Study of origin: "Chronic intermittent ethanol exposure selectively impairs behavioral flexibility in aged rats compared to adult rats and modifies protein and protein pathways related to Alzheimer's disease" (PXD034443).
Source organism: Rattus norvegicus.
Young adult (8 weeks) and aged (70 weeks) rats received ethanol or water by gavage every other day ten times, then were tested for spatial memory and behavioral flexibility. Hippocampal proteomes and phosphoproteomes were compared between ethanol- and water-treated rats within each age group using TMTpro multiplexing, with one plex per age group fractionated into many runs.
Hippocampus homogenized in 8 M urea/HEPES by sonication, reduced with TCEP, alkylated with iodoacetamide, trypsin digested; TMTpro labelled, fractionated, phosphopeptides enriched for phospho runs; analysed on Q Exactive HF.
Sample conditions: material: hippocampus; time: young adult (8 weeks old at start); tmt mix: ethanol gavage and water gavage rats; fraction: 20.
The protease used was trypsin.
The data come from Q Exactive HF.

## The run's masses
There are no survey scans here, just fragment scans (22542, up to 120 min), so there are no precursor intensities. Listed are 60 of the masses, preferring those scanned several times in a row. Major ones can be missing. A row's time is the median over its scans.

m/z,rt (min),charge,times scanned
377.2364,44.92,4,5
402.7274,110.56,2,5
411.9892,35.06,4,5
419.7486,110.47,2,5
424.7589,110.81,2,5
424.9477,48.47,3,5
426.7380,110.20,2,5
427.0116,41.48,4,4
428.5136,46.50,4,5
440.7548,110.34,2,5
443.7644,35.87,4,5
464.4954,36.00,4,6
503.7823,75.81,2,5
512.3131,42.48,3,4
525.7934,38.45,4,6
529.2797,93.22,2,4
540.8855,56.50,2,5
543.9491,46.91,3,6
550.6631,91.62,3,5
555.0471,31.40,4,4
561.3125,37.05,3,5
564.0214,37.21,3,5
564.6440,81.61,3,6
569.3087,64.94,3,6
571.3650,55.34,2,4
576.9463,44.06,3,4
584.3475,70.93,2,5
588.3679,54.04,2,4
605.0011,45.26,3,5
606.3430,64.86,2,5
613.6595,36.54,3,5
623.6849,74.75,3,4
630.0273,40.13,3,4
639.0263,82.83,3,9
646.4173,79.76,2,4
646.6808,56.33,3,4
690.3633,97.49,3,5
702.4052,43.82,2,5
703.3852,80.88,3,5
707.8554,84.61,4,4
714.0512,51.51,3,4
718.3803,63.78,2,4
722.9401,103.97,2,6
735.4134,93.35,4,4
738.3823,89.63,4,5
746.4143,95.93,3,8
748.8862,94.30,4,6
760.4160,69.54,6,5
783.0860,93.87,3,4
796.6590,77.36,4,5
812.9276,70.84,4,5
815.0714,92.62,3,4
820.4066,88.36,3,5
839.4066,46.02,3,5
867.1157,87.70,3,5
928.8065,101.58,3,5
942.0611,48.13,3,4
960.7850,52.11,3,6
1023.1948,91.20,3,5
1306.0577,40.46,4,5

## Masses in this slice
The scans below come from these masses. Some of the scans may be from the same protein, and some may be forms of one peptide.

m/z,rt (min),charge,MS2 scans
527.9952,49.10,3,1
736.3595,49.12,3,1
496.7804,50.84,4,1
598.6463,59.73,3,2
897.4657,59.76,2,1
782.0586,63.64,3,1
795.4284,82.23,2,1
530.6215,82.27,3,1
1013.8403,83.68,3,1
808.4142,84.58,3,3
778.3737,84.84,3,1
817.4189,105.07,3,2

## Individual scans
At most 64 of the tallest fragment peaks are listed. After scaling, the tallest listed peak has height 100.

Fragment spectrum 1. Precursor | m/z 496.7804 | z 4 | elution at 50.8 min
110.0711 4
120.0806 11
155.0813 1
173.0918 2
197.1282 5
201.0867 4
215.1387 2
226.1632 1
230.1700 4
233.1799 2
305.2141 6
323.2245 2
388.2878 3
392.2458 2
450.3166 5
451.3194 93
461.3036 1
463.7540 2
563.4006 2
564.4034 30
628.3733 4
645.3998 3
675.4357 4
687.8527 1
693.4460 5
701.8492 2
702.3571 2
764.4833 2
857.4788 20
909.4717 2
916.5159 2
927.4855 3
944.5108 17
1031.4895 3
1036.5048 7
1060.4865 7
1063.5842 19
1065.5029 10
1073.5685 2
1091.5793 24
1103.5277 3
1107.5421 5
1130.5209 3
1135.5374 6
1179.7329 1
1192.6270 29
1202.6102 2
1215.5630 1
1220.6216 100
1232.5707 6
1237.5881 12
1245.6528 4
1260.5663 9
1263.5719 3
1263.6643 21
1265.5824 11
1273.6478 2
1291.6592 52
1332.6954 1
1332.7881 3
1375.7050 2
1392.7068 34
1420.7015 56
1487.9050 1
Assigned peaks:
  451.3194 y1
  226.1632 y1++
  564.4034 y2
  693.4460 y3
  764.4833 y4
  392.2458 b1
  645.3998 b3
  857.4788 b5
  944.5108 b6
  1091.5793 b7
  1220.6216 b8
  1291.6592 b9
  1420.7015 b10
  675.4357 y3-H2O
  628.3733 b3-NH3
  927.4855 b6-NH3
  463.7540 b6-H2O++
  1073.5685 b7-H2O
  1202.6102 b8-H2O
  1273.6478 b9-H2O
  701.8492 b10-H2O++
  461.3036 a2
  916.5159 a6
  1063.5842 a7
  1192.6270 a8
  1263.6643 a9
  1392.7068 a10
  173.0918 internal EA-CO
  201.0867 internal EA
  120.0806 Imm-F
  305.2141 tag ion
  702.3571 b10-H2O++ iso1
Call: [+304.2071]-SPRPDSFEAEIK[+304.2071]
Confidence: 99%
From: Rab3 GTPase-activating protein non-catalytic subunit (Rab3gap2, Q5U1Z0)

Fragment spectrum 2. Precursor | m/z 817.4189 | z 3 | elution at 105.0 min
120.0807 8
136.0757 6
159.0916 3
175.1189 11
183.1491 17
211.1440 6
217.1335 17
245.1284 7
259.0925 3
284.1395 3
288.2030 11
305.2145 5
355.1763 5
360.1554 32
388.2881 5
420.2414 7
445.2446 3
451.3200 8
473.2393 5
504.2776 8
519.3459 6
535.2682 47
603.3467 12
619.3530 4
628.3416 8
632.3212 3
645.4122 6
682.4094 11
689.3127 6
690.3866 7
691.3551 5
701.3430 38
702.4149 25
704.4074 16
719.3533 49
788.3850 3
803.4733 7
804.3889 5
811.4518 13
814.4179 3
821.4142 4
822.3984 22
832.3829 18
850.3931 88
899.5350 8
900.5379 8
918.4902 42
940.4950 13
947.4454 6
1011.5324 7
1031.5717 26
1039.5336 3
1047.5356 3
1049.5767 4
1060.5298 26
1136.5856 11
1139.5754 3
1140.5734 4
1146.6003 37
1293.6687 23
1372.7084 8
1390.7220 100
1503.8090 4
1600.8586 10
Assigned peaks:
  175.1189 y1
  288.2030 y2
  504.2776 y4
  603.3467 y5
  702.4149 y6
  918.4902 y8
  1031.5717 y9
  1146.6003 y10
  1293.6687 y11
  1390.7220 y12
  1503.8090 y13
  1600.8586 y14
  420.2414 b1
  535.2682 b2
  632.3212 b3
  719.3533 b4
  850.3931 b5
  947.4454 b6
  1060.5298 b7
  1372.7084 y12-H2O
  701.3430 b4-H2O
  832.3829 b5-H2O
  1139.5754 b8-H2O
  691.3551 a4
  822.3984 a5
  183.1491 internal PL-CO
  211.1440 internal PL
  217.1335 internal PF-CO
  245.1284 internal PF
  360.1554 internal PFD
  473.2393 internal LPFD
  689.3127 internal PFDLTD
  120.0807 Imm-F
  305.2145 tag ion
  1140.5734 b8-H2O iso1
Call: [+304.2071]-DDPSMPLPFDLTDVVSEIR
Confidence: 99%
From: Alpha-ketoglutarate-dependent dioxygenase FTO (Fto, Q2A121)

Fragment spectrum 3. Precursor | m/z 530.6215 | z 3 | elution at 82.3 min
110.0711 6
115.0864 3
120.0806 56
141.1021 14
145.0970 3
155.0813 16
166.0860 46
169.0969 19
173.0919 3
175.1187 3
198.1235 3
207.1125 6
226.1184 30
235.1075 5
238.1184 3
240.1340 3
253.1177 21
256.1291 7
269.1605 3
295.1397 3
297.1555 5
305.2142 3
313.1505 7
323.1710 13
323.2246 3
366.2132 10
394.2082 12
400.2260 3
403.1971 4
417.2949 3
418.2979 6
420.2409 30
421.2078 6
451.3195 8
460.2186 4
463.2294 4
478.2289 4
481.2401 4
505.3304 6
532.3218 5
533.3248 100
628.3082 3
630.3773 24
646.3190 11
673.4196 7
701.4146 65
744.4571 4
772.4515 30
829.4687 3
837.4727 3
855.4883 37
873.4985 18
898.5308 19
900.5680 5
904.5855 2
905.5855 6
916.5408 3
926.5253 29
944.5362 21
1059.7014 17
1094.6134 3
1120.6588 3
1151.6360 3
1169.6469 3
Assigned peaks:
  166.0860 y1
  253.1177 y2
  421.2078 y4
  478.2289 y5
  646.3190 y7
  420.2409 b1
  533.3248 b2
  630.3773 b3
  701.4146 b4
  772.4515 b5
  873.4985 b6
  944.5362 b7
  1169.6469 b10
  235.1075 y2-H2O
  403.1971 y4-H2O
  460.2186 y5-H2O
  628.3082 y7-H2O
  855.4883 b6-H2O
  926.5253 b7-H2O
  1094.6134 b9-H2O
  1151.6360 b10-H2O
  505.3304 a2
  673.4196 a4
  744.4571 a5
  916.5408 a7
  141.1021 internal PA-CO
  145.0970 internal AT-CO
  155.0813 internal GP
  169.0969 internal PA
  173.0919 internal AT
  226.1184 internal PAG
  238.1184 internal PAS-H2O
  240.1340 internal PAA
  256.1291 internal PAS
  297.1555 internal APAG
  313.1505 internal GPAS
  323.1710 internal PAGP
  394.2082 internal PAGPA
  481.2401 internal PAGPAS
  120.0806 Imm-F
  305.2142 tag ion
Call: [+304.2071]-DLPAATAPAGPASF
Confidence: 99%
From: 6-phosphogluconolactonase (Pgls, P85971)

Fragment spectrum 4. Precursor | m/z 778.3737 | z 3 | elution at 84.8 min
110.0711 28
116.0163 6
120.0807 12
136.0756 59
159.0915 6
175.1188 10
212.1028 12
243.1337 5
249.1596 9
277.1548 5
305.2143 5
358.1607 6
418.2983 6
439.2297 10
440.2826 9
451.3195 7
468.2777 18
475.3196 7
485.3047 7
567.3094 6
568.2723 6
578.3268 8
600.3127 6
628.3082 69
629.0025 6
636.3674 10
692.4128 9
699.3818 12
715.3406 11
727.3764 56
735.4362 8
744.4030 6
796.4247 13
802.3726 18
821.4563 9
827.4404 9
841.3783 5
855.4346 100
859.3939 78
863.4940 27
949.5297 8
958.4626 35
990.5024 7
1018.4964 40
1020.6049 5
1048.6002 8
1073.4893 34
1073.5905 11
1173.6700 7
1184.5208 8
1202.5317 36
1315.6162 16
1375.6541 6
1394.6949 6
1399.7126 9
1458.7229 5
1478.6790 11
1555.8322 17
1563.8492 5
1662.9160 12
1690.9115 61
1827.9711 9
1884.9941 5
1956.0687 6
Assigned peaks:
  175.1188 y1
  439.2297 y3
  568.2723 y4
  715.3406 y5
  802.3726 y6
  859.3939 y7
  958.4626 y8
  1073.4893 y9
  1202.5317 y10
  1315.6162 y11
  1478.6790 y12
  468.2777 b1
  628.3082 b2
  727.3764 b3
  855.4346 b4
  1018.4964 b5
  1375.6541 b8
  841.3783 y7-H2O
  1184.5208 y10-H2O
  440.2826 a1
  600.3127 a2
  699.3818 a3
  827.4404 a4
  990.5024 a5
  243.1337 internal LE
  249.1596 internal YL-CO
  277.1548 internal YL
  358.1607 internal LED
  120.0807 Imm-F
  136.0756 Imm-Y
  305.2143 tag ion
Call: [+304.2071]-YC[+57.0215]VQYLEDVGSFEYTR
Confidence: 99%
From: Geranylgeranyl pyrophosphate synthase (Ggps1, Q6F596)

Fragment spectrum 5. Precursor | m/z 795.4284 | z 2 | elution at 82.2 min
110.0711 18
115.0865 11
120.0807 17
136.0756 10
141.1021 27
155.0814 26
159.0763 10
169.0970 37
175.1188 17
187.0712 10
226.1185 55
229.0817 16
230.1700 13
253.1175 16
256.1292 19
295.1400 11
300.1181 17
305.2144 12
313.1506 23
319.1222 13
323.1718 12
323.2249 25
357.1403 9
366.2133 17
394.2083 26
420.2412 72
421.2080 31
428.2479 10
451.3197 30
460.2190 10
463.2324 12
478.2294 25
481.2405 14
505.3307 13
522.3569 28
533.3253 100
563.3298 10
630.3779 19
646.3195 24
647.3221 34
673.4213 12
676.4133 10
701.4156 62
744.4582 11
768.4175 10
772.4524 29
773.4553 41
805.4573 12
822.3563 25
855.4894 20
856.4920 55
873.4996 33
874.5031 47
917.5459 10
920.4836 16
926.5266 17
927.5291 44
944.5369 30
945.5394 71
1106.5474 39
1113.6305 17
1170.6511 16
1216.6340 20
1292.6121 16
Same neutral mass as scan 3, at another charge and at about the same time. The peaks in common include that scan's b4, b5, b6, b7, y2, y4, y5 and y7.
Assigned peaks:
  253.1175 y2
  421.2080 y4
  478.2294 y5
  646.3195 y7
  420.2412 b1
  533.3253 b2
  630.3779 b3
  701.4156 b4
  772.4524 b5
  873.4996 b6
  944.5369 b7
  460.2190 y5-H2O
  855.4894 b6-H2O
  926.5266 b7-H2O
  505.3307 a2
  673.4213 a4
  744.4582 a5
  226.1185 internal PAG
  256.1292 internal PAS
  313.1506 internal GPAS
  323.1718 internal PAGP
  394.2083 internal PAGPA
  481.2405 internal PAGPAS
  120.0807 Imm-F
  305.2144 tag ion
Call: [+304.2071]-DLPAATAPAGPASF
Confidence: 99%
From: 6-phosphogluconolactonase (Pgls, P85971)

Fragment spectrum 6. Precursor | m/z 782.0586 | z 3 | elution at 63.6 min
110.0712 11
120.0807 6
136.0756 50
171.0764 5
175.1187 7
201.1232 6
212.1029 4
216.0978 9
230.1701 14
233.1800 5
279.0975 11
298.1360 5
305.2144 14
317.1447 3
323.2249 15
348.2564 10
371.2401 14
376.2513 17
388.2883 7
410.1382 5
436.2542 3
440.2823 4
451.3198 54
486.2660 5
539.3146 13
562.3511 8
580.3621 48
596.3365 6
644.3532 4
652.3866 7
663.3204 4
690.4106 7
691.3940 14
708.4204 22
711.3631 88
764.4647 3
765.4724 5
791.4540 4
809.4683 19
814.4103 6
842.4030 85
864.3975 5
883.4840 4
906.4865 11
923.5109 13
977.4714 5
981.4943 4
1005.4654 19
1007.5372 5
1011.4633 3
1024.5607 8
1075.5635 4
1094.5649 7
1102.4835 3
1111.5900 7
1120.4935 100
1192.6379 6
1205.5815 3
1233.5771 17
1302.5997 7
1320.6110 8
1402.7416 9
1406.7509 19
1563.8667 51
Assigned peaks:
  451.3198 y1
  580.3621 y2
  708.4204 y3
  809.4683 y4
  923.5109 y5
  1024.5607 y6
  1111.5900 y7
  376.2513 b1
  539.3146 b2
  596.3365 b3
  711.3631 b4
  842.4030 b5
  1005.4654 b6
  1120.4935 b7
  1233.5771 b8
  1320.6110 b9
  562.3511 y2-H2O
  690.4106 y3-H2O
  691.3940 y3-NH3
  791.4540 y4-H2O
  906.4865 y5-NH3
  1007.5372 y6-NH3
  1094.5649 y7-NH3
  1102.4835 b7-H2O
  1302.5997 b9-H2O
  348.2564 a1
  814.4103 a5
  977.4714 a6
  1205.5815 a8
  201.1232 internal LS
  216.0978 internal TN
  279.0975 internal YD
  317.1447 internal TNT
  410.1382 internal DMY
  136.0756 Imm-Y
  305.2144 tag ion
Call: [+304.2071]-AYGDMYDLSTNTQEK[+304.2071]
Confidence: 99%
From: Regulator of microtubule dynamics protein 2 (Rmdn2, Q498D5)

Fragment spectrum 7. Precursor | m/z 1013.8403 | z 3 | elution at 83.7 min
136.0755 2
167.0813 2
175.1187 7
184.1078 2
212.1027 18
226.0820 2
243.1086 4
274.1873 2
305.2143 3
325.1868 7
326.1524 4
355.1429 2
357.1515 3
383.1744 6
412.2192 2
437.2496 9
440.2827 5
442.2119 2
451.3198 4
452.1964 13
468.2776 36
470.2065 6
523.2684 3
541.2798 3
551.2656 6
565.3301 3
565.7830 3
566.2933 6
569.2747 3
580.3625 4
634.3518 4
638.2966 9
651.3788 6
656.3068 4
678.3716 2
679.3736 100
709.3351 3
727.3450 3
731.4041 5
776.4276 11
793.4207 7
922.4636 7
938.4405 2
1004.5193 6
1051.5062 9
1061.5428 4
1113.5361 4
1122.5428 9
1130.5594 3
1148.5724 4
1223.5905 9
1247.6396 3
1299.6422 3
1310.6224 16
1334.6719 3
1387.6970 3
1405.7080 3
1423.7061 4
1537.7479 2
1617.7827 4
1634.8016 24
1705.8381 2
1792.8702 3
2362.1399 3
Assigned peaks:
  175.1187 y1
  274.1873 y2
  437.2496 y3
  566.2933 y4
  793.4207 y6
  922.4636 y7
  1051.5062 y8
  1122.5428 y9
  1223.5905 y10
  1310.6224 y11
  1423.7061 y12
  1537.7479 y13
  1634.8016 y14
  1705.8381 y15
  1792.8702 y16
  468.2776 b1
  565.3301 b2
  679.3736 b3
  776.4276 b4
  1004.5193 b6
  1061.5428 b7
  1148.5724 b8
  1247.6396 b9
  1334.6719 b10
  1405.7080 b11
  1617.7827 y14-NH3
  1130.5594 b8-H2O
  1387.6970 b11-H2O
  440.2827 a1
  651.3788 a3
  184.1078 internal PN-CO
  212.1027 internal PN
  325.1868 internal PNL
  326.1524 internal PPM
  383.1744 internal PPMG
  412.2192 internal PNLS
  470.2065 internal PPMGS
  569.2747 internal PPMGSV
  136.0755 Imm-Y
  305.2143 tag ion
Call: [+304.2071]-YPNPPMGSVSAPNLSTAEENLEYVR
Confidence: 95%
From: Crk-like protein (Crkl, Q5U2U2)

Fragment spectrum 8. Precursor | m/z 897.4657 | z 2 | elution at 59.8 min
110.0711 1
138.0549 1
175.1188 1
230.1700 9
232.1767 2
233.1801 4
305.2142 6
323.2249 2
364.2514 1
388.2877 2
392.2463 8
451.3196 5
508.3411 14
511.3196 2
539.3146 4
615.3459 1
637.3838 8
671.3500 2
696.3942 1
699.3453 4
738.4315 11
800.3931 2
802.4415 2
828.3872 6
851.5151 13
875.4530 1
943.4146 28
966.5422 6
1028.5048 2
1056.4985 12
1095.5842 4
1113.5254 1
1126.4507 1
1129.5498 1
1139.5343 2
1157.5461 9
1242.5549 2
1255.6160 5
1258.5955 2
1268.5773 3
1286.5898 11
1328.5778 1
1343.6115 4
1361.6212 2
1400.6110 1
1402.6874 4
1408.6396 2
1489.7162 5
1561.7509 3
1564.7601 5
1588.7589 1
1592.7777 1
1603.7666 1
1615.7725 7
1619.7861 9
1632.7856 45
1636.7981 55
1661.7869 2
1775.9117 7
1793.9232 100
Assigned peaks:
  451.3196 y1
  508.3411 y2
  637.3838 y3
  738.4315 y4
  851.5151 y5
  966.5422 y6
  1095.5842 y7
  1255.6160 y8
  1402.6874 y9
  392.2463 b1
  539.3146 b2
  699.3453 b3
  828.3872 b4
  943.4146 b5
  1056.4985 b6
  1157.5461 b7
  1286.5898 b8
  1343.6115 b9
  1139.5343 b7-H2O
  1268.5773 b8-H2O
  364.2514 a1
  511.3196 a2
  671.3500 a3
  800.3931 a4
  1028.5048 a6
  1129.5498 a7
  1258.5955 a8
  1793.9232 precursor
  305.2142 tag ion
Call: [+304.2071]-SFC[+57.0215]EDLTEGK[+304.2071]
Confidence: 99%
From: Geranylgeranyl pyrophosphate synthase (Ggps1, Q6F596)

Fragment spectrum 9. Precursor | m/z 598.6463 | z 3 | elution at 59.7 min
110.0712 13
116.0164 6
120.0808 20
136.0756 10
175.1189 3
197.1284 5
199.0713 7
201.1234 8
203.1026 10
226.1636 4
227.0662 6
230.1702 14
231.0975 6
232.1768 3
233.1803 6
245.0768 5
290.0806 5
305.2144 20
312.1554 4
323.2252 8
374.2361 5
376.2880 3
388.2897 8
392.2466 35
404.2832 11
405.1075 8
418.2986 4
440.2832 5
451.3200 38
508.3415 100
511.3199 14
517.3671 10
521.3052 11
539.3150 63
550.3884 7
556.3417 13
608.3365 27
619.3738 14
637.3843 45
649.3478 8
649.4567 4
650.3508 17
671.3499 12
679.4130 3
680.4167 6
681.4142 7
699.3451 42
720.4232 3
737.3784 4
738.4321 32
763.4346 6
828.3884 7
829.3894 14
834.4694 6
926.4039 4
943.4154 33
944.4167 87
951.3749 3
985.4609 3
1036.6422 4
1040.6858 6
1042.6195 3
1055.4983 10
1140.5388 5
The same neutral mass as scan 8, in a different charge state and at about the same time. The peaks in common include that scan's b2, b3, b4, b5, y1, y2, y3 and y4.
Assigned peaks:
  451.3200 y1
  226.1636 y1++
  508.3415 y2
  637.3843 y3
  738.4321 y4
  392.2466 b1
  539.3150 b2
  699.3451 b3
  828.3884 b4
  943.4154 b5
  619.3738 y3-H2O
  720.4232 y4-H2O
  521.3052 b2-H2O
  511.3199 a2
  671.3499 a3
  203.1026 internal TE-CO
  227.0662 internal ED-H2O
  231.0975 internal TE
  245.0768 internal ED
  290.0806 internal C[+57.0215]E
  405.1075 internal C[+57.0215]ED
  120.0808 Imm-F
  305.2144 tag ion
Call: [+304.2071]-SFC[+57.0215]EDLTEGK[+304.2071]
Confidence: 99%
From: Geranylgeranyl pyrophosphate synthase (Ggps1, Q6F596)

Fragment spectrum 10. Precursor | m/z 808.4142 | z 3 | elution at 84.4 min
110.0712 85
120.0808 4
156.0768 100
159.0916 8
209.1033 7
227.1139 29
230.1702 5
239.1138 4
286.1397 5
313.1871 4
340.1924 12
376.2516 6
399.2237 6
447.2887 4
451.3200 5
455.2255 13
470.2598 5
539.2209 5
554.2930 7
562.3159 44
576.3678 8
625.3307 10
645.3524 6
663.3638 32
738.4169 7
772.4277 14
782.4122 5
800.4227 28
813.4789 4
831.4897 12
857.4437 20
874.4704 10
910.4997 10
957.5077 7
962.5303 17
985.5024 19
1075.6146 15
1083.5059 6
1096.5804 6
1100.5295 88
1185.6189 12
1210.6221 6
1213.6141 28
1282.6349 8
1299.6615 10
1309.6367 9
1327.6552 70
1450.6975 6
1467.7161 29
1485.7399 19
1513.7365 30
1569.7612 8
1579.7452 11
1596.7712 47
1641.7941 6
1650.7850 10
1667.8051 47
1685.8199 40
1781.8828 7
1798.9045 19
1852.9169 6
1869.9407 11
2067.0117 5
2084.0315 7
Assigned peaks:
  156.0768 y1
  227.1139 y2
  455.2255 y4
  554.2930 y5
  625.3307 y6
  738.4169 y7
  910.4997 y9
  1096.5804 y10
  1210.6221 y11
  376.2516 b1
  447.2887 b2
  562.3159 b3
  663.3638 b4
  800.4227 b5
  857.4437 b6
  985.5024 b7
  1100.5295 b8
  1213.6141 b9
  1327.6552 b10
  1513.7365 b11
  1685.8199 b13
  1798.9045 b14
  1869.9407 b15
  2084.0315 b17
  209.1033 y2-H2O
  645.3524 b4-H2O
  782.4122 b5-H2O
  1083.5059 b8-NH3
  1309.6367 b10-H2O
  1596.7712 b12-H2O
  1667.8051 b13-H2O
  1781.8828 b14-NH3
  1852.9169 b15-NH3
  2067.0117 b17-NH3
  772.4277 a5
  957.5077 a7
  1185.6189 a9
  1299.6615 a10
  1485.7399 a11
  239.1138 internal TH
  286.1397 internal AVD
  399.2237 internal LAVD
  110.0712 Imm-H
  159.0916 Imm-W
Call: [+304.2071]-AADTHGQDLNWTALAVDLAH
Confidence: 99%
From: Rab3 GTPase-activating protein non-catalytic subunit (Rab3gap2, Q5U1Z0)

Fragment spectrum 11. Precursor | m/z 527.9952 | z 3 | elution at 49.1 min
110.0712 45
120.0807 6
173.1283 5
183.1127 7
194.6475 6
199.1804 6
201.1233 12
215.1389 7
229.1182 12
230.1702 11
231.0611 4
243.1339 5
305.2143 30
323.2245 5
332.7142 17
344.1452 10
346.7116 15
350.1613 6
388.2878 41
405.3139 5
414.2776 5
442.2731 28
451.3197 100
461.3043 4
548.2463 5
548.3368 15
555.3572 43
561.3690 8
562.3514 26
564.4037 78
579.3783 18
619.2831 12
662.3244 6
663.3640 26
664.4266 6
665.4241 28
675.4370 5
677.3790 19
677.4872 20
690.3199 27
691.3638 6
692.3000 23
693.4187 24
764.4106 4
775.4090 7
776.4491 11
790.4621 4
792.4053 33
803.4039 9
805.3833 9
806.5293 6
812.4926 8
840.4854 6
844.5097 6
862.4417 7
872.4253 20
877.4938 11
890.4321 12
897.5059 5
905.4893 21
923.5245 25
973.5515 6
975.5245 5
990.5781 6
Assigned peaks:
  451.3197 y1
  564.4037 y2
  677.4872 y3
  806.5293 y4
  229.1182 b2
  344.1452 b3
  776.4491 b4
  905.4893 b5
  201.1233 a2
  877.4938 a5
  663.3640 internal DDK[+304.2071]
  675.4370 internal K[+304.2071]EL
  677.3790 internal DK[+304.2071]E
  790.4621 internal DK[+304.2071]EL
  792.4053 internal DDK[+304.2071]E
  305.2143 tag ion
Call: LDDK[+304.2071]ELLK[+304.2071]
Confidence: 99%
From: Rab3 GTPase-activating protein non-catalytic subunit (Rab3gap2, Q5U1Z0)

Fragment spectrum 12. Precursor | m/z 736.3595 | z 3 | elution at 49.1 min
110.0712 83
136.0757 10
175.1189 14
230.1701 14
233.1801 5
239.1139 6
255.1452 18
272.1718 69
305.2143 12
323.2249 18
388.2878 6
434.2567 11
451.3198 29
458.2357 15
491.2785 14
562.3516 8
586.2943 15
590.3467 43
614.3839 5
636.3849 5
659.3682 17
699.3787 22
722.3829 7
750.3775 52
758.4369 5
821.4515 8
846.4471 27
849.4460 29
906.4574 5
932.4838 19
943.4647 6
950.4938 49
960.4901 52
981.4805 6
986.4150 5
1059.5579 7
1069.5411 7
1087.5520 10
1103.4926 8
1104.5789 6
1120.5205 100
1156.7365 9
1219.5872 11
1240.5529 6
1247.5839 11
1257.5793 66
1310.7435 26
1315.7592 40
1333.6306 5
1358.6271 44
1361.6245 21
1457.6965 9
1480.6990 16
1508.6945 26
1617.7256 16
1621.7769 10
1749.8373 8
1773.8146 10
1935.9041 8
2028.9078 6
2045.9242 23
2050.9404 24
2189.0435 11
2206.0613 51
Assigned peaks:
  175.1189 y1
  272.1718 y2
  458.2357 y4
  586.2943 y5
  699.3787 y6
  846.4471 y7
  960.4901 y8
  1120.5205 y9
  1257.5793 y10
  1358.6271 y11
  1457.6965 y12
  1617.7256 y13
  1773.8146 y15
  434.2567 b1
  491.2785 b2
  590.3467 b3
  750.3775 b4
  849.4460 b5
  950.4938 b6
  1087.5520 b7
  1247.5839 b8
  1361.6245 b9
  1508.6945 b10
  1621.7769 b11
  1749.8373 b12
  1935.9041 b14
  255.1452 y2-NH3
  943.4647 y8-NH3
  1103.4926 y9-NH3
  1240.5529 y10-NH3
  932.4838 b6-H2O
  1069.5411 b7-H2O
  562.3516 a3
  722.3829 a4
  821.4515 a5
  1059.5579 a7
  1219.5872 a8
  1333.6306 a9
  1480.6990 a10
  239.1139 internal TH
  110.0712 Imm-H
  305.2143 tag ion
Call: [+304.2071]-EGVC[+57.0215]VTHC[+57.0215]NFLQGEPR
Confidence: 99%
From: Receptor tyrosine-protein kinase erbB-3 (Erbb3, Q62799)

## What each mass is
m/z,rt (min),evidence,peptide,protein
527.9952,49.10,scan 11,LDDK[+304.2071]ELLK[+304.2071],Rab3gap2
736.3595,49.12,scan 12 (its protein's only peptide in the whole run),[+304.2071]-EGVC[+57.0215]VTHC[+57.0215]NFLQGEPR,Erbb3 (rests on one peptide)
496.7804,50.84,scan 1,[+304.2071]-SPRPDSFEAEIK[+304.2071],Rab3gap2
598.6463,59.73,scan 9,[+304.2071]-SFC[+57.0215]EDLTEGK[+304.2071],Ggps1
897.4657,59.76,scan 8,[+304.2071]-SFC[+57.0215]EDLTEGK[+304.2071],Ggps1
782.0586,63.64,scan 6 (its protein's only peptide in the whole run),[+304.2071]-AYGDMYDLSTNTQEK[+304.2071],Rmdn2 (rests on one peptide)
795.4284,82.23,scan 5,[+304.2071]-DLPAATAPAGPASF,Pgls
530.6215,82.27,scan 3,[+304.2071]-DLPAATAPAGPASF,Pgls
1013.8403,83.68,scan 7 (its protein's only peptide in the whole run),[+304.2071]-YPNPPMGSVSAPNLSTAEENLEYVR,Crkl (rests on one peptide)
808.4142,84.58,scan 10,[+304.2071]-AADTHGQDLNWTALAVDLAH,Rab3gap2
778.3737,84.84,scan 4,[+304.2071]-YC[+57.0215]VQYLEDVGSFEYTR,Ggps1
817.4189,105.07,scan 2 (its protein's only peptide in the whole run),[+304.2071]-DDPSMPLPFDLTDVVSEIR,Fto (rests on one peptide)

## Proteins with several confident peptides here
- Scans 1, 10 and 11: 3 peptides of Rab3 GTPase-activating protein non-catalytic subunit (Rab3gap2, Q5U1Z0). These scans cover residues 566-577, 672-679 and 1237-1256 of its 1386 residues.
- Scans 4, 8 and 9: 2 peptides of Geranylgeranyl pyrophosphate synthase (Ggps1, Q6F596). These scans cover residues 203-212 and 246-261 of its 300 residues.